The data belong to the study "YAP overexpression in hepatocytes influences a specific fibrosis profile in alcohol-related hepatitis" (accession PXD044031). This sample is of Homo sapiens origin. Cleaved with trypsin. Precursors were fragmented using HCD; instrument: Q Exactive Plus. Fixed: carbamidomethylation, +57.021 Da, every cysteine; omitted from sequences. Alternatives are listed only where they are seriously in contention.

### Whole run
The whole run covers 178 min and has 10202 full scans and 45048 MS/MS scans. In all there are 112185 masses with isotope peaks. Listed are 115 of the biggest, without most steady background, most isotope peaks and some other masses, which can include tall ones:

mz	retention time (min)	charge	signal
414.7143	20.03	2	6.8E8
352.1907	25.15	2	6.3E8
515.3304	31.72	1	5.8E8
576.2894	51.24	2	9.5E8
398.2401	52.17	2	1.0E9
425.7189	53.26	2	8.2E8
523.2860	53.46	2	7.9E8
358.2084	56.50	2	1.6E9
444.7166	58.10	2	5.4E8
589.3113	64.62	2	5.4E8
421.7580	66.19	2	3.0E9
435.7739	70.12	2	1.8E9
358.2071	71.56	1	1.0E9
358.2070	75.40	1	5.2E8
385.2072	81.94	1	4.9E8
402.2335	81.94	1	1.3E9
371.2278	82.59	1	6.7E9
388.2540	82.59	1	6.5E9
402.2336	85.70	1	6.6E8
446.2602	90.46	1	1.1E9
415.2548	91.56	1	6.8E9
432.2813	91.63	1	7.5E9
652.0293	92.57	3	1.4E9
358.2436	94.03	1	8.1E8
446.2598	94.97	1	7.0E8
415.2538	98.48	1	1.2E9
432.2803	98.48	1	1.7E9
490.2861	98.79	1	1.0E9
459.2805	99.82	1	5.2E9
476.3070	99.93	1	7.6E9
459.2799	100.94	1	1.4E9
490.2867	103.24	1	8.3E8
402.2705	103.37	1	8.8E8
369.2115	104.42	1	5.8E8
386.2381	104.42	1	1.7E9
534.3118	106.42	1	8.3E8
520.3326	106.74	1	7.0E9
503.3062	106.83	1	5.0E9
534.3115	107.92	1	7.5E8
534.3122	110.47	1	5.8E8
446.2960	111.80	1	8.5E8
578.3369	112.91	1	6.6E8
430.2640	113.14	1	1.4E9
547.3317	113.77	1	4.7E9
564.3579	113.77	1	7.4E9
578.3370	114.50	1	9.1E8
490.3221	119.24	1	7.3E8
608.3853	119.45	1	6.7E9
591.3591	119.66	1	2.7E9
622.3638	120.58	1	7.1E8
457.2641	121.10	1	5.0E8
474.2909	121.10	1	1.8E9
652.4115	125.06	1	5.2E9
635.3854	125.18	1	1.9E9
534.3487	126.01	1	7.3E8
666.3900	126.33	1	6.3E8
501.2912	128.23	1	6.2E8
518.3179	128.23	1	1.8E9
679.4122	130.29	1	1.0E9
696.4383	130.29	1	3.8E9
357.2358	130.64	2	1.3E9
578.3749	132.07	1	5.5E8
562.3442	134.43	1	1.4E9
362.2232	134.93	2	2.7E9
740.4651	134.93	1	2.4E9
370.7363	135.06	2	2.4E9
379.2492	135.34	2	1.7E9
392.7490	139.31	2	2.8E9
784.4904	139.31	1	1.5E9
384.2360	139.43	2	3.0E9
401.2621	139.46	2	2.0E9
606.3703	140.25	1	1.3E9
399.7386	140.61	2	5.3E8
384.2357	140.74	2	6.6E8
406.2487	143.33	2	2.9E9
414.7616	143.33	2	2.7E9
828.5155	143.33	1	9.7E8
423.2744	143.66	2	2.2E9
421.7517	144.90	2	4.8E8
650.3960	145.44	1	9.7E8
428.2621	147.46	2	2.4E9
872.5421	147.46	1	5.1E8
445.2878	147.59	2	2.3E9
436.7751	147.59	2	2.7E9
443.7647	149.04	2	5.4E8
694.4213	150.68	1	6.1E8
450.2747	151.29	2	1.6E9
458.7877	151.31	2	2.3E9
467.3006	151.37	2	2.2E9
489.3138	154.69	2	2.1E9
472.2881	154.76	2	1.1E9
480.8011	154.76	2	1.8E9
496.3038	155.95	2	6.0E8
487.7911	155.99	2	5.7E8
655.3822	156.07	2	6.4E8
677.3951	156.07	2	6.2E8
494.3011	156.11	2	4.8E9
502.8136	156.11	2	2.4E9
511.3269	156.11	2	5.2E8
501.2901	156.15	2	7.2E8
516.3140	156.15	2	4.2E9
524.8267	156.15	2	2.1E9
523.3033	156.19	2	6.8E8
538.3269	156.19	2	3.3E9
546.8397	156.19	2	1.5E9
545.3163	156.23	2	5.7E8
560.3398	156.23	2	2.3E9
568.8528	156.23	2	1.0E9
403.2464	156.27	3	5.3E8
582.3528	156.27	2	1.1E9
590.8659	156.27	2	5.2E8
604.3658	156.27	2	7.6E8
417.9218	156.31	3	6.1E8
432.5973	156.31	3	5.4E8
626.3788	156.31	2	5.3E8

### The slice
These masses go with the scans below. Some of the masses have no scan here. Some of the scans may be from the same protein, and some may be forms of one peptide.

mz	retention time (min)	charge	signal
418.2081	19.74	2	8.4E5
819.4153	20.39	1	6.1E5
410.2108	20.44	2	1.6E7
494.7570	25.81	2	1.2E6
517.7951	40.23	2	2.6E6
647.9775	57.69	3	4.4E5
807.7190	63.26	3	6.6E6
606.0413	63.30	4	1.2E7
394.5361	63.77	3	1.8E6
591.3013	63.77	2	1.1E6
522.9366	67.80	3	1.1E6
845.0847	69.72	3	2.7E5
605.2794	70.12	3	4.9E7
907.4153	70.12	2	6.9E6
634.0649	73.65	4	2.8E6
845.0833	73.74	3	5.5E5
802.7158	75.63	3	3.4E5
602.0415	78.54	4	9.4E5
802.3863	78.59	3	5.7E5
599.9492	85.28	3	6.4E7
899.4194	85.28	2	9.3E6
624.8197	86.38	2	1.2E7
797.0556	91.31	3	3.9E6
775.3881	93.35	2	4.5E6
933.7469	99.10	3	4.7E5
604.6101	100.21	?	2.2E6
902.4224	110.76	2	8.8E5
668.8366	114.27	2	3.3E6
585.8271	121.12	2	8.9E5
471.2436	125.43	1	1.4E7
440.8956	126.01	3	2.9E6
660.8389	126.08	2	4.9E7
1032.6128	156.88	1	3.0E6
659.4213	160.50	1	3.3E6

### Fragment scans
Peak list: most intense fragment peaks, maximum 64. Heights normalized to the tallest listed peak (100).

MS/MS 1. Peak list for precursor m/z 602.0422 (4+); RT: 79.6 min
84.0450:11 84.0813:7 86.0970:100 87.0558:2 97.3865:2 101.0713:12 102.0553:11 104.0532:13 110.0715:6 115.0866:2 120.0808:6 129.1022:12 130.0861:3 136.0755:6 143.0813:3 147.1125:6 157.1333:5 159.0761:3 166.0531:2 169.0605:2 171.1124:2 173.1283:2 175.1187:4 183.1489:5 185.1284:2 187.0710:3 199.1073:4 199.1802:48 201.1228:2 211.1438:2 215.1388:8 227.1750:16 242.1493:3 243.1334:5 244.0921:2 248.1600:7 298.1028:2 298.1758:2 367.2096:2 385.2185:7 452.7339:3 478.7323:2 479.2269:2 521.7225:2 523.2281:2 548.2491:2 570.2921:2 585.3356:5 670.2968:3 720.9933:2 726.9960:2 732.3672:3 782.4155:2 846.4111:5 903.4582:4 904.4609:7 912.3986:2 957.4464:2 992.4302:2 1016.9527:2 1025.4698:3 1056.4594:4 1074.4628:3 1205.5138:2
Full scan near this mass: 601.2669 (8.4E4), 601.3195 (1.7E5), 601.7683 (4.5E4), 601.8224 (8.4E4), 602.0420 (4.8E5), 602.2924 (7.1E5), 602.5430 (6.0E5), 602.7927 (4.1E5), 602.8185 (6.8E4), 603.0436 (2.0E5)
Fragment annotation: 86.10 immonium L/I, 199.18 a2, 227.18 b2, 104.05 immonium M, 129.10 y1-H2O, 101.07 immonium Q, 102.06 immonium E, 84.05 immonium E-H2O, 215.14 internal-LE-CO, 248.16 y2, 84.08 immonium K-NH3, 385.22 y3, 147.11 y1, 110.07 immonium H, 243.13 internal-LE, 846.41 y7, 585.34 y5, 1025.47 y18(2+), 187.07 internal-EG, 159.08 internal-EG-CO, 130.09 y1-NH3, 732.37 y6, 87.06 immonium N, 727.00 y19(3+), 169.06 internal-EG-H2O, 201.12 internal-SI, 479.23 y8-NH3(2+), 173.13 internal-SI-CO, 957.45 y8-NH3, 478.73 y8-H2O(2+), 1016.95 y18-NH3(2+), 782.42 y7-CH4SO, 367.21 y3-H2O
Ranked matches:
1) LLEGEESRLESGMQNM[Oxidation]SIHTK - highly likely
Protein: Keratin, type II cytoskeletal 8 (KRT8, P05787) (or a close relative)

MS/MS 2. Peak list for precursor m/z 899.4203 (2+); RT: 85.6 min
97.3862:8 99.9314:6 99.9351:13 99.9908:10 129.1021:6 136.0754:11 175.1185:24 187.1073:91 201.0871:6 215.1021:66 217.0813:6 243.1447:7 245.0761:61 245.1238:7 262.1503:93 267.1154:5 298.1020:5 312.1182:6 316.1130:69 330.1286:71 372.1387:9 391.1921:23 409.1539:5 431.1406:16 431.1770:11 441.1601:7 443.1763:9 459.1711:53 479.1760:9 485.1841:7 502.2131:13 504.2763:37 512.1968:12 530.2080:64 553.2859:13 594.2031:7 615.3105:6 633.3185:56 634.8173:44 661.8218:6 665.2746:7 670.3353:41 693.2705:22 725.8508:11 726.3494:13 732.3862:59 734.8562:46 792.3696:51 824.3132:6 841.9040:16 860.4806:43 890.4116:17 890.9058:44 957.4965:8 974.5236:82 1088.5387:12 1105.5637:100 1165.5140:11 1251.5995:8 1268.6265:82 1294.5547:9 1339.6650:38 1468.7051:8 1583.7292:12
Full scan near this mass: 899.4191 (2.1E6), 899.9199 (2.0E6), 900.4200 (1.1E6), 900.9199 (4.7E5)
Fragment annotation: 1105.56 y9, 262.15 y2, 187.11 a2, 974.52 y8, 1268.63 y10, 330.13 b3, 316.11 internal-DEA, 215.10 b2, 530.21 b5, 245.08 internal-DE, 732.39 y6, 633.32 y5, 459.17 b4, 792.37 y13(2+), 734.86 y12(2+), 634.82 y10(2+), 890.91 precursor-NH3(2+), 860.48 y7, 670.34 y11(2+), 1339.67 y11, 504.28 y4, 175.12 y1, 391.19 y3, 693.27 b6, 890.41 precursor-H2O(2+), 841.90 y14(2+), 502.21 a5, 553.29 y9(2+), 726.35 y12-NH3(2+), 1583.73 y13, 1088.54 y9-NH3, 512.20 b5-H2O, 725.85 y12-H2O(2+), 136.08 immonium Y, 431.18 a4, 1165.51 b10, 1294.55 b11, 479.18 internal-DEAY, 1251.60 y10-NH3, 1468.71 y12, 957.50 y8-NH3, 245.12 y2-NH3, 665.27 a6, 441.16 b4-H2O, 243.14 internal-NK, 824.31 b7, 312.12 b3-H2O, 661.82 y11-NH3(2+), 201.09 internal-EA, 615.31 y5-H2O, 217.08 internal-ES, 298.10 internal-DEA-H2O, 409.15 internal-YMN
Ranked matches:
1) DVDEAYMNKVELESR - almost certain
Protein: Keratin, type II cytoskeletal 8 (KRT8, P05787) (or a close relative)

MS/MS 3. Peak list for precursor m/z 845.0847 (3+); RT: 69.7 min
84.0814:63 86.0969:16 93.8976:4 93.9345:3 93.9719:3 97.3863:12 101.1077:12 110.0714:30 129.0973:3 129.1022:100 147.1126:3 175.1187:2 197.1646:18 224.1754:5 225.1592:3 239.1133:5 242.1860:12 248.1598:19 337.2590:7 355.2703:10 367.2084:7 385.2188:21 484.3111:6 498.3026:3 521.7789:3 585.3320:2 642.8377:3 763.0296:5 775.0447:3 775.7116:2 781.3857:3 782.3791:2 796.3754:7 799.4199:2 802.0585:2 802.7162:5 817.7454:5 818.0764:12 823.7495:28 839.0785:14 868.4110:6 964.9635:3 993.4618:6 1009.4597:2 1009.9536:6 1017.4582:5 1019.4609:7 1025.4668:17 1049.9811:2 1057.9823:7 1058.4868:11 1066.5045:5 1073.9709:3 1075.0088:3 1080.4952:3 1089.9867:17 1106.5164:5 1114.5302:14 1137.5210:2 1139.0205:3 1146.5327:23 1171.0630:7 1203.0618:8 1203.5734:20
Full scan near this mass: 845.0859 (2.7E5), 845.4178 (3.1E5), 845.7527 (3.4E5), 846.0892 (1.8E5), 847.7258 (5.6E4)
Compared with scan 1, the neutral mass is about 128.09 Da heavier. Recurring here: scan 1's y1, y2, y3, y5 and y18(2+). Shifted by that mass: scan 1's b2 to 355.27 (b3 here).
Fragment annotation: 129.10 y1-H2O, 84.08 immonium K-NH3, 110.07 immonium H, 823.75 precursor-CH4SO(3+), 1146.53 y20(2+), 385.22 y3, 1203.57 y21(2+) iso1, 248.16 y2, 1089.99 y19(2+), 1025.47 y18(2+), 86.10 immonium L/I, 1114.53 y20-CH4SO(2+), 839.08 precursor-H2O(3+), 242.19 b2, 101.11 a1, 355.27 b3, 1203.06 y21(2+), 367.21 y3-H2O, 337.26 b3-H2O, 993.46 y18-CH4SO(2+), 1009.95 b18-NH3(2+), 484.31 b4, 224.18 b2-H2O, 1066.50 b19-NH3(2+), 239.11 internal-HT, 498.30 y4, 147.11 y1, 1075.01 b19(2+), 521.78 b9(2+), 225.16 b2-NH3, 642.84 b11(2+), 1009.46 b18-H2O(2+), 585.33 y5, 799.42 b7, 1137.52 y20-H2O(2+)
Ranked matches:
1) KLLEGEESRLESGM[Oxidation]QNMSIHTK - more likely than not
2) KLLEGEESRLESGMQNM[Oxidation]SIHTK - less likely
Protein: Keratin, type II cytoskeletal 8 (KRT8, P05787) (or a close relative)

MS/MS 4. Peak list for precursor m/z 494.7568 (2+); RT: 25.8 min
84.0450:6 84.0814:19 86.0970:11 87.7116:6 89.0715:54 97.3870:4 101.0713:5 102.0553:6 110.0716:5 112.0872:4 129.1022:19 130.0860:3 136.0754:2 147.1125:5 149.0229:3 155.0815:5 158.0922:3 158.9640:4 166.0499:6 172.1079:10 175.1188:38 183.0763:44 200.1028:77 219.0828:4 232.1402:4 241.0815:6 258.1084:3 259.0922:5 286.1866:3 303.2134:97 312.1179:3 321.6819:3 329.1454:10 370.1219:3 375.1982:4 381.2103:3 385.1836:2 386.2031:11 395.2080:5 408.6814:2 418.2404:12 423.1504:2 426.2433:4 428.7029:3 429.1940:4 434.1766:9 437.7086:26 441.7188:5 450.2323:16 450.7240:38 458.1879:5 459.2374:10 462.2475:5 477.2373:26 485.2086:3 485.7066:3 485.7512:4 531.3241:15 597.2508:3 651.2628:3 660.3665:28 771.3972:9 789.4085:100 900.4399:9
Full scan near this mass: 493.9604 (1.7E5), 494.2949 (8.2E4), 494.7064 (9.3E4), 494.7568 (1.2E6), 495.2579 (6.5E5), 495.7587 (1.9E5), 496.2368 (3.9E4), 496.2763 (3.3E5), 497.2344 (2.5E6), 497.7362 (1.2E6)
Fragment annotation: 789.41 y6, 303.21 y2, 200.10 b2, 183.08 b2-NH3, 175.12 y1, 450.72 y7-NH3(2+), 660.37 y5, 84.08 immonium K-NH3, 450.23 y7-H2O(2+), 531.32 y4, 418.24 y3, 86.10 immonium L/I, 386.20 y6-H2O(2+), 459.24 y7(2+), 329.15 b3, 172.11 a2, 900.44 y7-NH3, 771.40 y6-H2O, 84.05 immonium E-H2O, 102.06 immonium E, 241.08 internal-EE-H2O, 395.21 y6(2+), 458.19 b4, 259.09 internal-EE, 101.07 immonium Q, 112.09 immonium R-NH3, 485.75 precursor-H2O(2+), 312.12 b3-NH3, 258.11 internal-QE, 321.68 y5-H2O(2+), 158.09 y1-NH3, 286.19 y2-NH3
Ranked matches:
1) AQEEIDKR - almost certain
Protein: Flavin-containing monooxygenase 5 (FMO5, P49326)

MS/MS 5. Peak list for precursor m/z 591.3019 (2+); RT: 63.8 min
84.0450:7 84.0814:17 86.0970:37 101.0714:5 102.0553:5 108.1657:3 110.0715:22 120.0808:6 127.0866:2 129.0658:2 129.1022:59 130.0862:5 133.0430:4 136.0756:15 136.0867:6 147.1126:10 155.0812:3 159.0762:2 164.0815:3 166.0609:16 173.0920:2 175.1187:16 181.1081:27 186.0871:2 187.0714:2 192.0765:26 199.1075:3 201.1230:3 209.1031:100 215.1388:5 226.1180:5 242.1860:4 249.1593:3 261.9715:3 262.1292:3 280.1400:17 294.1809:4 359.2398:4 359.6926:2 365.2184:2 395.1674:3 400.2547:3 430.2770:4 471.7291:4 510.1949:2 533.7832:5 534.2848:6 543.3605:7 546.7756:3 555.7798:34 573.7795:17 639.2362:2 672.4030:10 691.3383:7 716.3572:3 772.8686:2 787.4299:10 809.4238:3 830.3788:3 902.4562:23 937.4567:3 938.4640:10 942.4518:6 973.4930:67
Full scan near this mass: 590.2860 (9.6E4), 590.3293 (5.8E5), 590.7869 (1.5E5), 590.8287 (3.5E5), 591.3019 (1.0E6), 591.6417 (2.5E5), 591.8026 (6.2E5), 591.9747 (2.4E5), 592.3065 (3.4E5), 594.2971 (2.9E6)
Fragment annotation: 209.10 b2, 973.49 y9, 86.10 immonium L/I, 555.78 y10(2+), 181.11 a2, 902.46 y8, 110.07 immonium H, 280.14 b3, 175.12 y1, 672.40 y6, 787.43 y7, 84.05 immonium E-H2O, 543.36 y5, 102.06 immonium E, 430.28 y4, 359.24 y3, 262.13 b3-H2O, 546.78 y10-H2O(2+), 395.17 b4, 639.24 b6, 510.19 b5, 159.08 internal-AD-CO, 187.07 internal-AD
Ranked matches:
1) AHADDELAALR - almost certain
Protein: Nestin (NES, P48681)

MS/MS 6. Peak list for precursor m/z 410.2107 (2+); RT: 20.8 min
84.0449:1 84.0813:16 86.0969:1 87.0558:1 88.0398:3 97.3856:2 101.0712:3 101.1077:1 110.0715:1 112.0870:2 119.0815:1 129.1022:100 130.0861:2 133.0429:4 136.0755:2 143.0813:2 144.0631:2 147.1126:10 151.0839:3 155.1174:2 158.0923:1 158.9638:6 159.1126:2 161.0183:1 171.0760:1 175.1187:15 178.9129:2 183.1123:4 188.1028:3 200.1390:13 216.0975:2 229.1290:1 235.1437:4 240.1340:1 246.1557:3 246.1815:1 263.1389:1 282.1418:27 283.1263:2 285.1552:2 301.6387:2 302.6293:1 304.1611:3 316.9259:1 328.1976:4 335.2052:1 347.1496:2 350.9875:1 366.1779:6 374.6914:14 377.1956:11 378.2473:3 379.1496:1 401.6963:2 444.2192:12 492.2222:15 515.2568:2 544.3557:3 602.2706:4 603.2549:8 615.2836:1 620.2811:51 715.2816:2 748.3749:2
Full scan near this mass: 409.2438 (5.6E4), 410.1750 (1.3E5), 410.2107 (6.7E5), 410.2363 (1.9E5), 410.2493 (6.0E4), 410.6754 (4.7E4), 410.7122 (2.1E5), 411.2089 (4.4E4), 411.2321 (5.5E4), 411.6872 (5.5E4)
Fragment annotation: 620.28 y5, 84.08 immonium K-NH3, 492.22 y4, 175.12 y1, 374.69 y6(2+), 200.14 b2, 377.20 y3, 603.25 y5-NH3, 366.18 y6-NH3(2+), 602.27 y5-H2O, 328.20 b3, 183.11 b2-NH3, 246.16 y2, 88.04 immonium D, 101.07 immonium Q, 301.64 y5-H2O(2+), 401.70 precursor-NH3(2+), 112.09 immonium R-NH3, 748.37 y6, 84.04 immonium Q-NH3, 158.09 y1-NH3, 101.11 immonium K, 229.13 y2-NH3
Ranked matches:
1) AKQDMAR - almost certain
Protein: Keratin, type II cytoskeletal 8 (KRT8, P05787) (or a close relative)

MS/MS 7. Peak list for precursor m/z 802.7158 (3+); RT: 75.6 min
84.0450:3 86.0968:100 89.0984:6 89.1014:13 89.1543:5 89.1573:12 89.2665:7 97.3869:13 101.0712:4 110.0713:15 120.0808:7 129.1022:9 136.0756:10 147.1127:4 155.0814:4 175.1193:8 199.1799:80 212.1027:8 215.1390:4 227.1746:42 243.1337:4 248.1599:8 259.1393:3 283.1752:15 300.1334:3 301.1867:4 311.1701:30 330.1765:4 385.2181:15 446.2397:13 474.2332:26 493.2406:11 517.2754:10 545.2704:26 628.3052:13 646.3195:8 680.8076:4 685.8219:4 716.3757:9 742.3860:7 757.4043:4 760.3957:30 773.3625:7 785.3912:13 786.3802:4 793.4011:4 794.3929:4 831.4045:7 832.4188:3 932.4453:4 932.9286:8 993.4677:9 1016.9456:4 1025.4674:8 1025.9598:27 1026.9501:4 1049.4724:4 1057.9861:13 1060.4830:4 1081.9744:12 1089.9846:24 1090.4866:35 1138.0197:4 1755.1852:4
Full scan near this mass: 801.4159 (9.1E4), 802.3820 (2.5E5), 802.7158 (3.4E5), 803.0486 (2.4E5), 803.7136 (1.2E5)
Relative to scan 1, the neutral mass is about 0.99 Da heavier. The peaks in common include scan 1's b2, y1, y2 and y3. Shifted by that mass, divided by the ion's charge: scan 1's y18(2+) to 1025.96.
Fragment annotation: 86.10 immonium L/I, 199.18 a2, 227.17 b2, 1090.49 y19(2+), 1025.96 y18(2+), 110.07 immonium H, 385.22 y3, 1081.97 y19-NH3(2+), 716.38 y6, 129.10 y1-H2O, 932.93 y16(2+), 248.16 y2, 831.40 y7, 101.07 immonium Q, 243.13 internal-LE, 215.14 internal-LE-CO, 1138.02 y20-H2O(2+), 147.11 y1, 84.05 immonium E-H2O
Ranked matches:
1) LLEGEESRLESGM[Oxidation]QN[Deamidated]MSIHTK - highly likely
Protein: Keratin, type II cytoskeletal 8 (KRT8, P05787) (or a close relative)

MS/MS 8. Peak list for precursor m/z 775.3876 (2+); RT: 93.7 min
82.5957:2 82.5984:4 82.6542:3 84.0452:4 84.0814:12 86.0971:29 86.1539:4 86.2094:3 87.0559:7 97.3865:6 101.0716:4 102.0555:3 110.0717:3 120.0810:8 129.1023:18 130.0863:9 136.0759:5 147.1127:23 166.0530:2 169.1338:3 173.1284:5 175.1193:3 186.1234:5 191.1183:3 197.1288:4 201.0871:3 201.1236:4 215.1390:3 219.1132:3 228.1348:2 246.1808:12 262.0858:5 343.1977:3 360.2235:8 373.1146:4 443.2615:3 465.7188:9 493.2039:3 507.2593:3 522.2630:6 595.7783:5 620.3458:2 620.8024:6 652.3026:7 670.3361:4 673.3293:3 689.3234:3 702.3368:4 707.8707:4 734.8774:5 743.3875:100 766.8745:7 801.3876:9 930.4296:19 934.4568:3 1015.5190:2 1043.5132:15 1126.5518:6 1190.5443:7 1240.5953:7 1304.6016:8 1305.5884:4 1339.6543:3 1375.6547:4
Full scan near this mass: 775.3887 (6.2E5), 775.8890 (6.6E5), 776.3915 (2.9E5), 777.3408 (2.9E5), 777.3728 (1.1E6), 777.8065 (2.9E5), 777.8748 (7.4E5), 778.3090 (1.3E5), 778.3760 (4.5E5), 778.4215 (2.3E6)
Fragment annotation: 743.39 precursor-CH4SO(2+), 86.10 immonium L/I, 147.11 y1, 930.43 b7, 129.10 y1-H2O, 1043.51 b8, 246.18 y2, 84.08 immonium K-NH3, 130.09 y1-NH3, 465.72 b7(2+), 801.39 b6, 360.22 y3, 1304.60 b10, 87.06 immonium N, 1240.60 b10-CH4SO, 1190.54 b9, 766.87 precursor-NH3(2+), 1126.55 b9-CH4SO, 522.26 b8(2+), 595.78 b9(2+), 262.09 internal-M[Oxidation]N, 136.08 immonium Y, 197.13 a2, 84.05 a1, 702.34 b11(2+), 101.07 immonium Q, 443.26 y4-CH4SO, 102.06 immonium E, 343.20 y3-NH3, 1339.65 b11-CH4SO, 673.33 b5, 507.26 y4, 620.35 y5, 1015.52 a8
Ranked matches:
1) [Gln->pyro-Glu]-QLREYQELM[Oxidation]NVK - almost certain
Protein: Keratin, type II cytoskeletal 8 (KRT8, P05787) (or a close relative)

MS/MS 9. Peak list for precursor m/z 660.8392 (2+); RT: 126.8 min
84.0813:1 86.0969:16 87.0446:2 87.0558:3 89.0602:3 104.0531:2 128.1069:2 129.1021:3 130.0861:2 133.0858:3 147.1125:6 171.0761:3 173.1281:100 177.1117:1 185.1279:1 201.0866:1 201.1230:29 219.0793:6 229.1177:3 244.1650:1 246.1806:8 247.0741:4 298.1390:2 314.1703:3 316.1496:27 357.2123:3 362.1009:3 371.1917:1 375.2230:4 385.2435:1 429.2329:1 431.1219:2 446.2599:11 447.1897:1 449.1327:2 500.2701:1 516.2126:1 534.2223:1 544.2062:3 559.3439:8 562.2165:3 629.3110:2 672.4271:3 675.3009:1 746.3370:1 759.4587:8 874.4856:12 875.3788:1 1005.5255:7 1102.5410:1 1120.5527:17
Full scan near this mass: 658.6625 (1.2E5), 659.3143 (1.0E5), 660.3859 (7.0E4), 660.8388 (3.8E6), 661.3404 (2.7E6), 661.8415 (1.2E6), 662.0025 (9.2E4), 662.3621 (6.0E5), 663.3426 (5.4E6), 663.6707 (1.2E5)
Fragment annotation: 173.13 a2, 201.12 b2, 316.15 b3, 1120.55 y10, 86.10 immonium L/I, 874.49 y8, 446.26 y4, 246.18 y2, 759.46 y7, 559.34 y5, 1005.53 y9, 219.08 internal-DM-CO, 147.11 y1, 247.07 internal-DM, 375.22 y3, 544.21 b5-H2O, 357.21 y3-H2O, 562.22 b5, 362.10 internal-DMD, 229.12 internal-LD, 129.10 y1-H2O, 672.43 y6, 314.17 internal-IAE, 449.13 internal-DMDS, 104.05 immonium M, 298.14 b3-H2O, 130.09 y1-NH3, 429.23 y4-NH3, 1102.54 y10-H2O, 201.09 internal-AE, 385.24 internal-SIIA, 84.08 immonium K-NH3, 447.19 b4, 185.13 internal-IA, 534.22 a5
Ranked matches:
1) SLDMDSIIAEVK - almost certain
Protein: Keratin, type II cytoskeletal 8 (KRT8, P05787) (or a close relative)

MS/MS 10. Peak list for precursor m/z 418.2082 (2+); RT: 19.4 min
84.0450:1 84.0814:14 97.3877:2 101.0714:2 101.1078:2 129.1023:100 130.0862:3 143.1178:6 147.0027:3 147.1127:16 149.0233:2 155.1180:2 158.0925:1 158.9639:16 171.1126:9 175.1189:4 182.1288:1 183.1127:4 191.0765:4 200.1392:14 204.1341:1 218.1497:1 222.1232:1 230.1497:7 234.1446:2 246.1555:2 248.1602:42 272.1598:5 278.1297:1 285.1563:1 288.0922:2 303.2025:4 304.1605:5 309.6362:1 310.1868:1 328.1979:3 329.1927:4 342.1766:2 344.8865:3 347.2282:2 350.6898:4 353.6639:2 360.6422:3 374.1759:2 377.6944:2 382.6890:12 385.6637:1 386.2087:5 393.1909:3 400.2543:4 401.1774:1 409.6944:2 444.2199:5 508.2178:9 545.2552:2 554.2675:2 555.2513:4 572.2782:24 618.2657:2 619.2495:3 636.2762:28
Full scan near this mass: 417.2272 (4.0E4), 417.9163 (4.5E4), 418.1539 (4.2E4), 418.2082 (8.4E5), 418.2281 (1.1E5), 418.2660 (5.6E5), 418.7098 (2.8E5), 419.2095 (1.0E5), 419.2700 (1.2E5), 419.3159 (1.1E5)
Relative to scan 6, the neutral mass is about 16.00 Da heavier. Recurring here: scan 6's b2, b3, y1 and y2. Shifted by that mass, divided by the ion's charge: that scan's y3 to 393.19, y4 to 508.22, y5 to 636.28, y6(2+) to 382.69.
Fragment annotation: 636.28 y5, 572.28 y5-CH4SO, 84.08 immonium K-NH3, 200.14 b2, 382.69 y6(2+), 508.22 y4, 444.22 y4-CH4SO, 386.21 precursor-CH4SO(2+), 175.12 y1, 350.69 y6-CH4SO(2+), 183.11 b2-NH3, 329.19 y3-CH4SO, 393.19 y3, 619.25 y5-NH3, 328.20 b3, 374.18 y6-NH3(2+), 409.69 precursor-NH3(2+), 101.11 immonium K, 101.07 immonium Q, 246.16 y2, 618.27 y5-H2O, 182.13 b2-H2O, 309.64 y5-H2O(2+), 310.19 b3-H2O, 84.05 immonium Q-NH3, 158.09 y1-NH3
Ranked matches:
1) AKQDM[Oxidation]AR - almost certain
Protein: Keratin, type II cytoskeletal 8 (KRT8, P05787) (or a close relative)

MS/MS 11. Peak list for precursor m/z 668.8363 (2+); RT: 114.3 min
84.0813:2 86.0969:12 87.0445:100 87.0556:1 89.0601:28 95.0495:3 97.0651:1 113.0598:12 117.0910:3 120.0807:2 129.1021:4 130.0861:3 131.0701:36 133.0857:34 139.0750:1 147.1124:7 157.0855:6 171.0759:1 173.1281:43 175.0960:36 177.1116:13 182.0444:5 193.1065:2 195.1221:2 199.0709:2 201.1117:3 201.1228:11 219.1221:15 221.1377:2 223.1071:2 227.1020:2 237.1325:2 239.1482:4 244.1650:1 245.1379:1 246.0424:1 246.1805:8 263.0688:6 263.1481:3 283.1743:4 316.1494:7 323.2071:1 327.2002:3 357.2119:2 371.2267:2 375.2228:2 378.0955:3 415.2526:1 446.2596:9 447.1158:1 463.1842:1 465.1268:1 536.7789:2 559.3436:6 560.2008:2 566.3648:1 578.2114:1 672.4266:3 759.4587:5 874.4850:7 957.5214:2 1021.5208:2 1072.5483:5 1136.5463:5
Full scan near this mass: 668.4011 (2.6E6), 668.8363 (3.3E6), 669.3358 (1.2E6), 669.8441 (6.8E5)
Compared with scan 9, this peptide measures about 15.99 Da heavier. The peaks in common include scan 9's y1, y2, y3, y4, y5, y6, y7 and y8. Shifted by that mass: that scan's b4 to 463.18, b5 to 578.21, y9 to 1021.52, y10 to 1136.55.
Fragment annotation: 173.13 a2, 86.10 immonium L/I, 201.12 b2, 446.26 y4, 246.18 y2, 874.49 y8, 147.11 y1, 316.15 b3, 559.34 y5, 1136.55 y10, 1072.55 y10-CH4SO, 759.46 y7, 129.10 y1-H2O, 378.10 internal-DM[Oxidation]D, 130.09 y1-NH3, 672.43 y6, 375.22 y3, 1021.52 y9, 357.21 y3-H2O, 371.23 y7-H2O(2+), 84.08 immonium K-NH3, 560.20 b5-H2O, 957.52 y9-CH4SO, 578.21 b5, 463.18 b4, 465.13 internal-DM[Oxidation]DS
Ranked matches:
1) SLDM[Oxidation]DSIIAEVK - almost certain
Protein: Keratin, type II cytoskeletal 8 (KRT8, P05787) (or a close relative)

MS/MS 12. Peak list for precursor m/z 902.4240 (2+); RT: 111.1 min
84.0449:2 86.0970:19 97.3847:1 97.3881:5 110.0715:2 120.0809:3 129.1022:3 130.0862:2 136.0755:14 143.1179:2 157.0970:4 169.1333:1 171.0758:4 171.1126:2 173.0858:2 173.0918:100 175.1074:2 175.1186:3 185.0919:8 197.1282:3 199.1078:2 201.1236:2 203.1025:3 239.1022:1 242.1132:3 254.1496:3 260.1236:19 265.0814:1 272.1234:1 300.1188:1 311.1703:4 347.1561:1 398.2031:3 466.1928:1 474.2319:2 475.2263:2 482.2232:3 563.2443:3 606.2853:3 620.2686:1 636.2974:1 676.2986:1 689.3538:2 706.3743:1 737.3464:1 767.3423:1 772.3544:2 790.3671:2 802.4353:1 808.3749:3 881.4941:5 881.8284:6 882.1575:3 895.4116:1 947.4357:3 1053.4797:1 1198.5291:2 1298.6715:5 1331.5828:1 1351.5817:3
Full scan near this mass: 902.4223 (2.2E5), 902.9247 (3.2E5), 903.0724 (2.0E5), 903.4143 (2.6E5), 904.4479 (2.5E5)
Fragment annotation: 173.09 y2, 86.10 immonium L/I, 260.12 y3, 136.08 immonium Y, 185.09 b2-H2O, 808.37 b9, 203.10 b2, 242.11 y3-H2O, 563.24 b6-H2O, 171.11 internal-GL, 175.11 a2, 143.12 internal-GL-CO, 1198.53 b13-H2O, 790.37 b9-H2O, 201.12 internal-LS, 1053.48 b12, 620.27 b7-H2O, 347.16 b4, 895.41 b10, 272.12 b3-H2O
Ranked matches:
1) TTSGYAGGLSSAYGGLTSPG - highly likely
Protein: Keratin, type II cytoskeletal 8 (KRT8, P05787) (or a close relative)

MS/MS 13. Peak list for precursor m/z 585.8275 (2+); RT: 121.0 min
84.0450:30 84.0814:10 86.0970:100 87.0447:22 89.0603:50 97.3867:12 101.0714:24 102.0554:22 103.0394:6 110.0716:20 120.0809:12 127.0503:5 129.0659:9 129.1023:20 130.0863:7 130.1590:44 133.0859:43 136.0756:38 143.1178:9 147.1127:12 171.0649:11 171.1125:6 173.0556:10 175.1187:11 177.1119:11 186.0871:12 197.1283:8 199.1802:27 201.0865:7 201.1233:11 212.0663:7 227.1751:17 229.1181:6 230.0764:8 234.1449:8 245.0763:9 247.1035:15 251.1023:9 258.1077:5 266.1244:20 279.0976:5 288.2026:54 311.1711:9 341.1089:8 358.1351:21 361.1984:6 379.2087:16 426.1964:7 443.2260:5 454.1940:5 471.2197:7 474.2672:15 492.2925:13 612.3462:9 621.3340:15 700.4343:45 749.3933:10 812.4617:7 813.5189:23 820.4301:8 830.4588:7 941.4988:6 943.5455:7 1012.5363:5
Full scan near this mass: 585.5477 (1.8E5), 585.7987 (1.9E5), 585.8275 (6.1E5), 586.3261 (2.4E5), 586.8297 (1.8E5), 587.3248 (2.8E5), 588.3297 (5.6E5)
Fragment annotation: 86.10 immonium L/I, 288.20 y2, 700.43 y6, 84.05 immonium Q-NH3, 101.07 immonium Q, 813.52 y7, 358.14 b4, 474.27 y4, 175.12 y1, 173.06 b2, 341.11 b4-NH3, 230.08 b3, 212.07 b3-H2O, 471.22 b5, 443.23 a5, 454.19 b5-NH3
Ranked matches:
1) N[Deamidated]GGQILIADLR - almost certain
Protein: Protein SEC13 homolog (SEC13, P55735)

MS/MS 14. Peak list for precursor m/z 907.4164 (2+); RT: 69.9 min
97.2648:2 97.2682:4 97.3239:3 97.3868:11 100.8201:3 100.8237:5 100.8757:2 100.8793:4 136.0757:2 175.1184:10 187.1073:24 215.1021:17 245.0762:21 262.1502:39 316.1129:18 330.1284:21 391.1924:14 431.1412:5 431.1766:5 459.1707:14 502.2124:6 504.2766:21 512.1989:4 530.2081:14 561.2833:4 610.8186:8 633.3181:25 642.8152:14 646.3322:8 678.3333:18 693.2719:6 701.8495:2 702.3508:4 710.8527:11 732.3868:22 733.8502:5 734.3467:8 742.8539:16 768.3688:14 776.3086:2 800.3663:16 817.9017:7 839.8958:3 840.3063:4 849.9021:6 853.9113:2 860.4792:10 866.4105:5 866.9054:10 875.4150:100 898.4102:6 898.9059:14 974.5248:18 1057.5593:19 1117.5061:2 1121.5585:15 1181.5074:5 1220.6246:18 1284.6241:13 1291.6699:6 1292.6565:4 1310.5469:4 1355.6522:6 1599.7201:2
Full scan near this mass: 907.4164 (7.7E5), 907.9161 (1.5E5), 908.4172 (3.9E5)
Relative to scan 2, this peptide measures about 15.99 Da heavier. Shared peaks include that scan's y1, y2, y3, y4, y5, y6, y7 and y8. Moved by the same mass, divided by the ion's charge: scan 2's b7 to 840.31, b10 to 1181.51, b11 to 1310.55, y9 to 1121.56, y9(2+) to 561.28.
Fragment annotation: 875.42 precursor-CH4SO(2+), 262.15 y2, 633.32 y5, 187.11 a2, 732.39 y6, 504.28 y4, 330.13 b3, 245.08 internal-DE, 1057.56 y9-CH4SO, 316.11 internal-DEA, 974.52 y8, 678.33 y11(2+), 1220.62 y10-CH4SO, 215.10 b2, 800.37 y13(2+), 742.85 y12(2+), 1121.56 y9, 898.91 precursor-NH3(2+), 530.21 b5, 391.19 y3, 642.82 y10(2+), 459.17 b4, 768.37 y13-CH4SO(2+), 1284.62 y10, 710.85 y12-CH4SO(2+), 860.48 y7, 175.12 y1, 610.82 y10-CH4SO(2+), 734.35 y12-NH3(2+), 646.33 y11-CH4SO(2+), 817.90 y14-CH4SO(2+), 1355.65 y11, 502.21 a5, 849.90 y14(2+), 898.41 precursor-H2O(2+), 693.27 b6, 1181.51 b10, 431.18 a4, 733.85 y12-H2O(2+), 561.28 y9(2+), 512.20 b5-H2O, 1310.55 b11, 840.31 b7, 776.31 b7-CH4SO, 1117.51 b10-CH4SO, 1599.72 y13, 136.08 immonium Y
Ranked matches:
1) DVDEAYM[Oxidation]NKVELESR - almost certain
Protein: Keratin, type II cytoskeletal 8 (KRT8, P05787) (or a close relative)

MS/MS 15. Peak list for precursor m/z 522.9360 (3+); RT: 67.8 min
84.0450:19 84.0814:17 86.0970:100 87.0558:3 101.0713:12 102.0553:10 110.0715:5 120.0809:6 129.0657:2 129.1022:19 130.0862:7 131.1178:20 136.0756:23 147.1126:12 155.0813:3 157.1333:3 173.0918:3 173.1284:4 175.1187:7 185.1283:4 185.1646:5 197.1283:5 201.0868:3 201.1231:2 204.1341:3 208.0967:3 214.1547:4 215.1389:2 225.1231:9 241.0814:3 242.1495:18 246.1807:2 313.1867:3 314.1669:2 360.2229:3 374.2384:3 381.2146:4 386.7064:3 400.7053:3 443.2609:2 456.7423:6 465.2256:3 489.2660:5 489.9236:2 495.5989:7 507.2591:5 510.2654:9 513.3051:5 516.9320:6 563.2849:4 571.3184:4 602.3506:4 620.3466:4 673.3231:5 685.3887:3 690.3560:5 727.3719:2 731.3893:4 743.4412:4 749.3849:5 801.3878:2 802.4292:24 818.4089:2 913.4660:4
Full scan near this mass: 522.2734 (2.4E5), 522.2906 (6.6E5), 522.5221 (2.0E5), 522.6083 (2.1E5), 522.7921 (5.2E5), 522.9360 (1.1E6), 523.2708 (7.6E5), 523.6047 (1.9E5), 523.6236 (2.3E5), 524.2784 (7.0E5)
Relative to scan 8, this peptide measures about 17.03 Da heavier. The peaks in common include scan 8's y1, y2, y3, y4 and y5. Shifted by that mass: that scan's b5 to 690.36, b6 to 818.41.
Fragment annotation: 86.10 immonium L/I, 136.08 immonium Y, 84.05 immonium E-H2O, 129.10 y1-H2O, 242.15 b2, 84.08 immonium K-NH3, 147.11 y1, 101.07 a1, 102.06 immonium E, 225.12 b2-NH3, 510.27 b4-NH3, 130.09 y1-NH3, 516.93 precursor-H2O(3+), 673.32 b5-NH3, 507.26 y4, 690.36 b5, 749.38 y6, 214.15 a2, 620.35 y5, 400.71 b6-H2O(2+), 465.23 b7-H2O(2+), 360.22 y3, 87.06 immonium N, 685.39 y6-CH4SO, 818.41 b6, 246.18 y2, 443.26 y4-CH4SO, 801.39 b6-NH3
Ranked matches:
1) QLREYQELM[Oxidation]NVK - almost certain
Protein: Keratin, type II cytoskeletal 8 (KRT8, P05787) (or a close relative)

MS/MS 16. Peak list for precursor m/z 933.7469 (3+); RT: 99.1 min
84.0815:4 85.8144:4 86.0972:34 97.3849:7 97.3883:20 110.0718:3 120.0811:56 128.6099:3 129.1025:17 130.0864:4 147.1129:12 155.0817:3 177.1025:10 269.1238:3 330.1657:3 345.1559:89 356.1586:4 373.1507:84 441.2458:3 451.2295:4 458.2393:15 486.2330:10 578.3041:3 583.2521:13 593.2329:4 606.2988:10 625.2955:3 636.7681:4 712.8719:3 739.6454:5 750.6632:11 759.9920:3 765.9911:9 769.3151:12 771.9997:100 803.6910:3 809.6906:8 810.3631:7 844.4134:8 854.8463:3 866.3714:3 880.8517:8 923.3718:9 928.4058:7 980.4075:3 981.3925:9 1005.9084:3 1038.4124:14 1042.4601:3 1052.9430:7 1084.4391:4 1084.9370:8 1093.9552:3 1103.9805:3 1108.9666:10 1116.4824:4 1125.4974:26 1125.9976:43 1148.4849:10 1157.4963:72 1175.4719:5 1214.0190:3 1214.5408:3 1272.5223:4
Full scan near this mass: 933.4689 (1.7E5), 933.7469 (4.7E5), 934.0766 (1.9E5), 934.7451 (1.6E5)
Fragment annotation: 345.16 a4, 373.15 b4, 1157.50 y22(2+), 120.08 immonium F, 1126.00 y22-CH4SO(2+) iso1, 86.10 immonium L/I, 1125.50 y22-CH4SO(2+), 129.10 y1-H2O, 458.24 a5, 1038.41 y9, 583.25 y4, 769.32 y6, 147.11 y1, 486.23 b5, 1148.48 y22-H2O(2+), 923.37 y16(2+), 981.39 y8, 1175.47 y10, 636.77 y11(2+), 130.09 y1-NH3, 84.08 immonium K-NH3, 1272.52 y11, 155.08 internal-PG, 269.12 internal-PGGG, 854.85 y15(2+), 1042.46 b22-H2O(2+), 110.07 immonium H, 1214.02 y23(2+)
Ranked matches:
1) [Gln->pyro-Glu]-QGGFLPGGGSLHSTM[Oxidation]TPHGPDADCFEK - highly likely
Protein: Homogentisate 1,2-dioxygenase (HGD, Q93099)

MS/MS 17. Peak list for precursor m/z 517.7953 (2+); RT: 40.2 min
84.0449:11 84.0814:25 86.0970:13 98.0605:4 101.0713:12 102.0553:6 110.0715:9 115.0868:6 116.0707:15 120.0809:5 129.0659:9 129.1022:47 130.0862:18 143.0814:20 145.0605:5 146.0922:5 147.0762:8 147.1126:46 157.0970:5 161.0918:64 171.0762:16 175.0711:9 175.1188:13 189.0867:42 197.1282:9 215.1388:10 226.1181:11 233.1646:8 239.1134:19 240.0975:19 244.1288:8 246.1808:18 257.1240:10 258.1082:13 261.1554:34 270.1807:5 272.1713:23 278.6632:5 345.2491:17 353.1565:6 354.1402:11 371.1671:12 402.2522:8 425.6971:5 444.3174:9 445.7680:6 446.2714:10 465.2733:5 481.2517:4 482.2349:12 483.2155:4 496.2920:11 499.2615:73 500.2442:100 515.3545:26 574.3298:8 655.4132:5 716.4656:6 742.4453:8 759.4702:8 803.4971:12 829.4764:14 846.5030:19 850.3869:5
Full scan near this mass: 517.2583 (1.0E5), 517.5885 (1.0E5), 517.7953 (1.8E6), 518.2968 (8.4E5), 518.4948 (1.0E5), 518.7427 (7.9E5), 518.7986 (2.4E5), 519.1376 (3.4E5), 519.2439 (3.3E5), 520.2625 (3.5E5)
Fragment annotation: 161.09 a2, 129.10 y1-H2O, 147.11 y1, 189.09 b2, 515.35 y5, 84.08 immonium K-NH3, 846.50 y8, 246.18 y2, 130.09 y1-NH3, 345.25 y3, 171.08 b2-H2O, 829.48 y8-NH3, 258.11 b3-H2O, 444.32 y4, 759.47 y7, 742.45 y7-NH3, 270.18 internal-AVV, 655.41 y6-NH3
Ranked matches:
1) TSSSR[Deamidated]AVVVK - highly likely
Protein: Keratin, type II cytoskeletal 8 (KRT8, P05787) (or a close relative)

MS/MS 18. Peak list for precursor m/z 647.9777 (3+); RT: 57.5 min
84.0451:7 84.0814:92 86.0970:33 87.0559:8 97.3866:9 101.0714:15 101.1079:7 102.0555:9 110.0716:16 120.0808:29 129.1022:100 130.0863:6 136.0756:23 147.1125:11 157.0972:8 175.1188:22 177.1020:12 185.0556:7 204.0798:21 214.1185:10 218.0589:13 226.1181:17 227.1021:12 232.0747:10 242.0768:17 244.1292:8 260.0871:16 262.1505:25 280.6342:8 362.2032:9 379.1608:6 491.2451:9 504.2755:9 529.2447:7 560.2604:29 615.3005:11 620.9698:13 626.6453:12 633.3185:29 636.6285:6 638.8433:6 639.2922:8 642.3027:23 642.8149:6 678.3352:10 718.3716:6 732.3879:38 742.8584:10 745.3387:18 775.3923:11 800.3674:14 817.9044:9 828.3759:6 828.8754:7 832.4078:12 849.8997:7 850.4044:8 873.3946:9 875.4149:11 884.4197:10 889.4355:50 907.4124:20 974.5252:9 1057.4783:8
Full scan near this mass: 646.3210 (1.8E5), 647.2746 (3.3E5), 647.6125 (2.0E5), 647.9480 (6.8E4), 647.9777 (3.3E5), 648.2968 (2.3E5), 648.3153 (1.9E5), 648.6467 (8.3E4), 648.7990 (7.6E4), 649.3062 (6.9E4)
Compared with scan 14, this peptide measures about 128.09 Da heavier. Recurring here: that scan's y5, y6, y8, y10(2+), y11(2+), y12(2+), y13(2+) and y14(2+).
Fragment annotation: 84.08 immonium K-NH3, 732.39 y6, 86.10 immonium L/I, 633.32 y5, 262.15 y2, 136.08 immonium Y, 642.30 precursor-NH3(3+), 175.12 y1, 907.41 y15(2+), 226.12 b2-H2O, 800.37 y13(2+), 227.10 b2-NH3, 626.65 precursor-CH4SO(3+), 875.41 y15-CH4SO(2+), 678.34 y11(2+), 742.86 y12(2+), 504.28 y4, 817.90 y14-CH4SO(2+), 974.53 y8, 102.06 immonium E, 244.13 b2, 850.40 y14(2+) iso1, 87.06 immonium N, 84.05 immonium E-H2O, 101.11 a1, 849.90 y14(2+), 642.81 y10(2+)
Ranked matches:
1) KDVDEAYM[Oxidation]NKVELESR - almost certain
Protein: Keratin, type II cytoskeletal 8 (KRT8, P05787) (or a close relative)
Likely co-fragmented peptide: CAPGYYGNPSQGQPCQR, charge 3, m/z 647.28; its peaks: 232.07 b2, 560.26 y4, 745.34 y6, 873.39 y7, 1057.48 y9

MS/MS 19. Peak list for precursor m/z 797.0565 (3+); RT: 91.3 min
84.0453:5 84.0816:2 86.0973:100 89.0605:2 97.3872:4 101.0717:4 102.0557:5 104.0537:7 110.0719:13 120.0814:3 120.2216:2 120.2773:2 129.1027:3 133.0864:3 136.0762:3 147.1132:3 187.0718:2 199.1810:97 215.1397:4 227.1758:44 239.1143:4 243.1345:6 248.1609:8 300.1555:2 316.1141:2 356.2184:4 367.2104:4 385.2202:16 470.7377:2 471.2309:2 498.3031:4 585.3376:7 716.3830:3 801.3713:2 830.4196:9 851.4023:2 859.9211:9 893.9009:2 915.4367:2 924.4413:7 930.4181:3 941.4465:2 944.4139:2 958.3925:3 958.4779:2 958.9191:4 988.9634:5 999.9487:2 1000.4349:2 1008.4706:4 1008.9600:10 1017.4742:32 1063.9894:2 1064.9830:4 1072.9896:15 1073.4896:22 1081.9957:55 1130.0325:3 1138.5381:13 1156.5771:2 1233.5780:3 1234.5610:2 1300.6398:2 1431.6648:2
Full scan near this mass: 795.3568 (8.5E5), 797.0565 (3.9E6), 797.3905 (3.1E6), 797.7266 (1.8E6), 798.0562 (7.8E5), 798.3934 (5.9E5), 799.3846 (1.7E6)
Compared with scan 1, this peptide measures about 15.99 Da lighter. Recurring here: that scan's b2, y1, y2, y3 and y5. Shifted by that mass, divided by the ion's charge: that scan's y6 to 716.38, y7 to 830.42, y18(2+) to 1017.47.
Fragment annotation: 86.10 immonium L/I, 199.18 a2, 1082.00 y19(2+), 227.18 b2, 1017.47 y18(2+), 1073.49 y19-NH3(2+), 385.22 y3, 1072.99 y19-H2O(2+), 110.07 immonium H, 1138.54 y20(2+), 1008.96 y18-NH3(2+), 830.42 y7, 859.92 y15(2+), 248.16 y2, 104.05 immonium M, 924.44 y16(2+), 585.34 y5, 243.13 internal-LE, 102.06 immonium E, 84.05 immonium E-H2O, 988.96 y17(2+), 101.07 immonium Q, 1008.47 y18-H2O(2+), 356.22 b3, 367.21 y3-H2O, 215.14 internal-LE-CO, 498.30 y4, 239.11 internal-HT, 129.10 y1-H2O, 147.11 y1, 1130.03 y20-NH3(2+), 716.38 y6, 1233.58 y11, 958.48 y8, 471.23 y8-NH3(2+), 1300.64 b12, 915.44 y16-H2O(2+), 84.08 immonium K-NH3, 941.45 y8-NH3, 316.11 internal-EGE, 1156.58 b10, 187.07 internal-EG, 300.16 internal-LEG, 851.40 y15-NH3(2+), 470.74 y8-H2O(2+)
Ranked matches:
1) LLEGEESRLESGMQNMSIHTK - almost certain
Protein: Keratin, type II cytoskeletal 8 (KRT8, P05787) (or a close relative)

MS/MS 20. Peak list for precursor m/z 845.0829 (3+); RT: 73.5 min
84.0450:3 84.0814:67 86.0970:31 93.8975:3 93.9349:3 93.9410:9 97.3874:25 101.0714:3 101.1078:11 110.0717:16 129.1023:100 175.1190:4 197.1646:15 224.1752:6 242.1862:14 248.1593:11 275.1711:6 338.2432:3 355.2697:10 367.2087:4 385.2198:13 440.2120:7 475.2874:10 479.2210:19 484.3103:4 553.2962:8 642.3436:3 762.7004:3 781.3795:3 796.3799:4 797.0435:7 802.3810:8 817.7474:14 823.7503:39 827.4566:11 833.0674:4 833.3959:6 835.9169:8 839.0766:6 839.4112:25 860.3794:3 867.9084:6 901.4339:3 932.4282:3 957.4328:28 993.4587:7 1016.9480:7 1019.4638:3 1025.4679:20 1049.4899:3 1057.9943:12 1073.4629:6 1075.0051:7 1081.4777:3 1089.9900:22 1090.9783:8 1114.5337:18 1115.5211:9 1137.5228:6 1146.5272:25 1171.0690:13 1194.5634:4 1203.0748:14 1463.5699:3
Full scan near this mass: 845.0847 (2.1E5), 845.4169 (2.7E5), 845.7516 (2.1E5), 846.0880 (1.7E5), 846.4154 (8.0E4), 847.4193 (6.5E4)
Compared with scan 1, the neutral mass is about 128.09 Da heavier. Shared peaks include that scan's y2, y3 and y18(2+). Shifted by that mass: that scan's b2 to 355.27 (b3 here).
Fragment annotation: 129.10 y1-H2O, 84.08 immonium K-NH3, 823.75 precursor-CH4SO(3+), 86.10 immonium L/I, 957.43 y8-NH3, 839.41 precursor-NH3(3+), 1146.53 y20(2+), 1089.99 y19(2+), 1025.47 y18(2+), 479.22 y8-NH3(2+), 1114.53 y20-CH4SO(2+), 110.07 immonium H, 1203.07 y21(2+), 242.19 b2, 1171.07 y21-CH4SO(2+), 385.22 y3, 1057.99 y19-CH4SO(2+), 248.16 y2, 101.11 a1, 355.27 b3, 835.92 b15-NH3(2+), 802.38 y21(3+), 1016.95 y18-NH3(2+), 1075.01 b19(2+), 1137.52 y20-H2O(2+), 867.91 y15(2+), 224.18 b2-H2O, 839.08 precursor-H2O(3+), 1194.56 y21-NH3(2+), 484.31 b4, 367.21 y3-H2O, 101.07 immonium Q, 901.43 b16(2+), 338.24 b3-NH3, 84.05 immonium E-H2O, 932.43 y16(2+), 1081.48 y19-NH3(2+)
Ranked matches:
1) KLLEGEESRLESGMQNM[Oxidation]SIHTK - highly likely
Protein: Keratin, type II cytoskeletal 8 (KRT8, P05787) (or a close relative)

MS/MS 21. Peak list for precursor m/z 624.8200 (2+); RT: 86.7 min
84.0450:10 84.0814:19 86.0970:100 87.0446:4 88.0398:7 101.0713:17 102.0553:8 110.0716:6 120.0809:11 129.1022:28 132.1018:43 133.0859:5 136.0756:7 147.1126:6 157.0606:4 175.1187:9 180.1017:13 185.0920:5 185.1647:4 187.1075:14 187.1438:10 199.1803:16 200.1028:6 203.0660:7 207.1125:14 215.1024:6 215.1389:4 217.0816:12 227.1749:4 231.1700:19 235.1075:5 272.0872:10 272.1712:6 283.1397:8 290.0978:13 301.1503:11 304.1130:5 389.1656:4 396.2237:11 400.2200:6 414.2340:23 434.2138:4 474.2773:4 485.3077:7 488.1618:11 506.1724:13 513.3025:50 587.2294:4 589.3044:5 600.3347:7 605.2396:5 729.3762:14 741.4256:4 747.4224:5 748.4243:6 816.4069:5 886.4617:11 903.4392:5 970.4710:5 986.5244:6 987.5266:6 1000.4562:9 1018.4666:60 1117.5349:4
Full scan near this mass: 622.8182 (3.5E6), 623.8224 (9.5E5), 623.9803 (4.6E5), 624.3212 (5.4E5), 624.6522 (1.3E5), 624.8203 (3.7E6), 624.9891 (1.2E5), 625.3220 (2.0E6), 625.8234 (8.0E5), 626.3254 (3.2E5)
Fragment annotation: 86.10 immonium L/I, 1018.47 b10, 513.30 b5, 132.10 y1, 414.23 b4, 231.17 y2, 84.08 immonium K-NH3, 187.11 internal-VS, 729.38 b7, 290.10 internal-SSD, 217.08 internal-SE, 301.15 b3, 396.22 b4-H2O, 272.09 internal-SSD-H2O, 84.05 immonium E-H2O, 1000.46 b10-H2O, 102.06 immonium E, 283.14 b3-H2O, 600.33 b6, 88.04 a1, 485.31 a5, 203.07 internal-SD, 215.10 internal-DV, 304.11 internal-SES, 816.41 b8, 903.44 b9, 389.17 internal-SSDV, 1117.53 b11
Ranked matches:
1) DGKLVSESSDVL - almost certain
Protein: Keratin, type II cytoskeletal 8 (KRT8, P05787) (or a close relative)

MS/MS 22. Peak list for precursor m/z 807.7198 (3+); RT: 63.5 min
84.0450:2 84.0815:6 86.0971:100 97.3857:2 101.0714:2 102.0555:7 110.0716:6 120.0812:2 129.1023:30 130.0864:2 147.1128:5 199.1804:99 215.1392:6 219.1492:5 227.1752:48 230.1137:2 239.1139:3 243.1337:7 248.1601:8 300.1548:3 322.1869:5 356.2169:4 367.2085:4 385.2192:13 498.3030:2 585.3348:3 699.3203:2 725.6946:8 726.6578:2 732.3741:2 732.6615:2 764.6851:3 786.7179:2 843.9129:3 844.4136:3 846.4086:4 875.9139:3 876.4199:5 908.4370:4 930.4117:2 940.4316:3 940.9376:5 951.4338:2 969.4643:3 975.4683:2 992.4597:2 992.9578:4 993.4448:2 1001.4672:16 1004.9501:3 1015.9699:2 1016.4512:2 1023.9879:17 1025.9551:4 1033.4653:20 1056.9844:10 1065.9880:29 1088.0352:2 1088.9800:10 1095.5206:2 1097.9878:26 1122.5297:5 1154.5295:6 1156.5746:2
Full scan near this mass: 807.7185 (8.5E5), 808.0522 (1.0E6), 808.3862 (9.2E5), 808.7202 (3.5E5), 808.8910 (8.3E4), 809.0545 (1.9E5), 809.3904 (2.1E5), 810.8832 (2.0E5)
Relative to scan 1, this peptide measures about 16.00 Da heavier. Recurring here: scan 1's b2, y1, y2, y3, y5, y6 and y7. Shifted by that mass, divided by the ion's charge: scan 1's y18(2+) to 1033.47.
Fragment annotation: 86.10 immonium L/I, 199.18 a2, 227.18 b2, 129.10 y1-H2O, 1065.99 y19-CH4SO(2+), 1097.99 y19(2+), 1033.47 y18(2+), 1001.47 y18-CH4SO(2+), 385.22 y3, 1088.98 y19-H2O(2+), 248.16 y2, 243.13 internal-LE, 102.06 immonium E, 84.08 immonium K-NH3, 215.14 internal-LE-CO, 110.07 immonium H, 1154.53 y20(2+), 876.42 y15(2+) iso1, 1122.53 y20-CH4SO(2+), 940.94 y16(2+) iso1, 147.11 y1, 367.21 y3-H2O, 908.44 y16-CH4SO(2+), 356.22 b3, 846.41 y7, 940.43 y16(2+), 844.41 y15-CH4SO(2+) iso1, 875.91 y15(2+), 1004.95 y17(2+), 300.15 internal-LEG, 585.33 y5, 843.91 y15-CH4SO(2+), 239.11 internal-HT, 130.09 y1-NH3, 732.37 y6, 498.30 y4, 101.07 immonium Q, 1156.57 b10, 84.05 immonium E-H2O
Ranked matches:
1) LLEGEESRLESGM[Oxidation]QNM[Oxidation]SIHTK - almost certain
Protein: Keratin, type II cytoskeletal 8 (KRT8, P05787) (or a close relative)

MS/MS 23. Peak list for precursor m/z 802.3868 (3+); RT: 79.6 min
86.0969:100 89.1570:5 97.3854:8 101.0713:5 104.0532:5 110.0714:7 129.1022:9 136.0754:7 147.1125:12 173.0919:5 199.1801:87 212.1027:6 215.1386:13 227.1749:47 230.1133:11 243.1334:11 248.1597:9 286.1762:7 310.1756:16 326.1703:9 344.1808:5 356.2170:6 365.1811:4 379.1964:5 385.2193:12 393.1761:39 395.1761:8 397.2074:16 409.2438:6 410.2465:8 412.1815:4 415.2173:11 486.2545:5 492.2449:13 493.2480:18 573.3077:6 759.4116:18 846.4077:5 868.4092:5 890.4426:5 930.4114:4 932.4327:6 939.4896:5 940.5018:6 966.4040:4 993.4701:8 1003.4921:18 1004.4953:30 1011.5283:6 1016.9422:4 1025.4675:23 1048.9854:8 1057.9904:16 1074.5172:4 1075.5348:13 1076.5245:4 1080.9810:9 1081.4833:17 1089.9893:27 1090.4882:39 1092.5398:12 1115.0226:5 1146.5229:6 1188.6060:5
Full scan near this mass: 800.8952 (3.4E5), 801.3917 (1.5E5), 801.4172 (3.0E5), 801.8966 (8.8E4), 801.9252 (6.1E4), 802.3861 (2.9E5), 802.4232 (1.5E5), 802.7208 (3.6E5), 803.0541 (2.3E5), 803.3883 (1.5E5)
Same neutral mass as scan 1, at another charge and at about the same time. The peaks in common include scan 1's b2, y1, y2, y3, y7 and y18(2+).
Fragment annotation: 86.10 immonium L/I, 199.18 a2, 227.17 b2, 1090.49 y19(2+) iso1, 1089.99 y19(2+), 1025.47 y18(2+), 1081.48 y19-NH3(2+), 1057.99 y19-CH4SO(2+), 215.14 internal-LE-CO, 147.11 y1, 385.22 y3, 243.13 internal-LE, 129.10 y1-H2O, 248.16 y2, 1080.98 y19-H2O(2+), 993.47 y18-CH4SO(2+), 110.07 immonium H, 932.43 y16(2+), 1146.52 y20(2+), 356.22 b3, 846.41 y7, 104.05 immonium M, 101.07 immonium Q
Ranked matches:
1) LLEGEESRLESGMQNM[Oxidation]SIHTK - more likely than not
2) LLEGEESRLESGM[Oxidation]QNMSIHTK - less likely
Protein: Keratin, type II cytoskeletal 8 (KRT8, P05787) (or a close relative)

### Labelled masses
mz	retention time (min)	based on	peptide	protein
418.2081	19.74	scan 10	AKQDM[Oxidation]AR	KRT8 (or a close relative)
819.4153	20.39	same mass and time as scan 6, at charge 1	AKQDMAR	KRT8 (or a close relative)
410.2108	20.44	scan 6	AKQDMAR	KRT8 (or a close relative)
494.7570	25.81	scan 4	AQEEIDKR	FMO5
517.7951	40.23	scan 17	TSSSR[Deamidated]AVVVK	KRT8 (or a close relative)
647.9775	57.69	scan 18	KDVDEAYM[Oxidation]NKVELESR	KRT8 (or a close relative)
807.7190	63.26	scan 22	LLEGEESRLESGM[Oxidation]QNM[Oxidation]SIHTK	KRT8 (or a close relative)
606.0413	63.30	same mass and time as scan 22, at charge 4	LLEGEESRLESGM[Oxidation]QNM[Oxidation]SIHTK	KRT8 (or a close relative)
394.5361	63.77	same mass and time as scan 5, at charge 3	AHADDELAALR	NES
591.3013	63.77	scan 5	AHADDELAALR	NES
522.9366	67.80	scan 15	QLREYQELM[Oxidation]NVK	KRT8 (or a close relative)
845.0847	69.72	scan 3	KLLEGEESRLESGM[Oxidation]QNMSIHTK (site uncertain)	KRT8 (or a close relative)
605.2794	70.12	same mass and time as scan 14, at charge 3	DVDEAYM[Oxidation]NKVELESR	KRT8 (or a close relative)
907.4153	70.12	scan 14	DVDEAYM[Oxidation]NKVELESR	KRT8 (or a close relative)
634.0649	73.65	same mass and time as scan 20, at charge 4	KLLEGEESRLESGMQNM[Oxidation]SIHTK	KRT8 (or a close relative)
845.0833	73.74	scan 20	KLLEGEESRLESGMQNM[Oxidation]SIHTK	KRT8 (or a close relative)
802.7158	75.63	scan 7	LLEGEESRLESGM[Oxidation]QN[Deamidated]MSIHTK	KRT8 (or a close relative)
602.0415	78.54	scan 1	LLEGEESRLESGMQNM[Oxidation]SIHTK	KRT8 (or a close relative)
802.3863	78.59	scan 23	LLEGEESRLESGMQNM[Oxidation]SIHTK (site uncertain)	KRT8 (or a close relative)
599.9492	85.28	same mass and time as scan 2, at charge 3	DVDEAYMNKVELESR	KRT8 (or a close relative)
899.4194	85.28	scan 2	DVDEAYMNKVELESR	KRT8 (or a close relative)
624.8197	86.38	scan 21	DGKLVSESSDVL	KRT8 (or a close relative)
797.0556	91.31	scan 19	LLEGEESRLESGMQNMSIHTK	KRT8 (or a close relative)
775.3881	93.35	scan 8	[Gln->pyro-Glu]-QLREYQELM[Oxidation]NVK	KRT8 (or a close relative)
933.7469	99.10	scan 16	[Gln->pyro-Glu]-QGGFLPGGGSLHSTM[Oxidation]TPHGPDADCFEK	HGD
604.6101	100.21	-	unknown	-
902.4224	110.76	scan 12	TTSGYAGGLSSAYGGLTSPG	KRT8 (or a close relative)
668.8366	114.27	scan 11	SLDM[Oxidation]DSIIAEVK	KRT8 (or a close relative)
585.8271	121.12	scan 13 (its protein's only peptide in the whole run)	N[Deamidated]GGQILIADLR	SEC13 (rests on one peptide)
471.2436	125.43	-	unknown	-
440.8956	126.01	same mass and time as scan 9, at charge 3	SLDMDSIIAEVK	KRT8 (or a close relative)
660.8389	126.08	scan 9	SLDMDSIIAEVK	KRT8 (or a close relative)
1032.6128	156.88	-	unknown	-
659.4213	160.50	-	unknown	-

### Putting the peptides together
- Scans 1, 2, 3, 6, 7, 8, 9, 10, 11, 12, 14, 15, 17, 18, 19, 20, 21, 22 and 23: 10 peptides of Keratin, type II cytoskeletal 8 (KRT8, P05787). These scans cover residues 198-213, 253-264, 363-381, 393-434, 455-464 and 470-481 of its 483 residues. 1 of the peptides could also come from a close relative.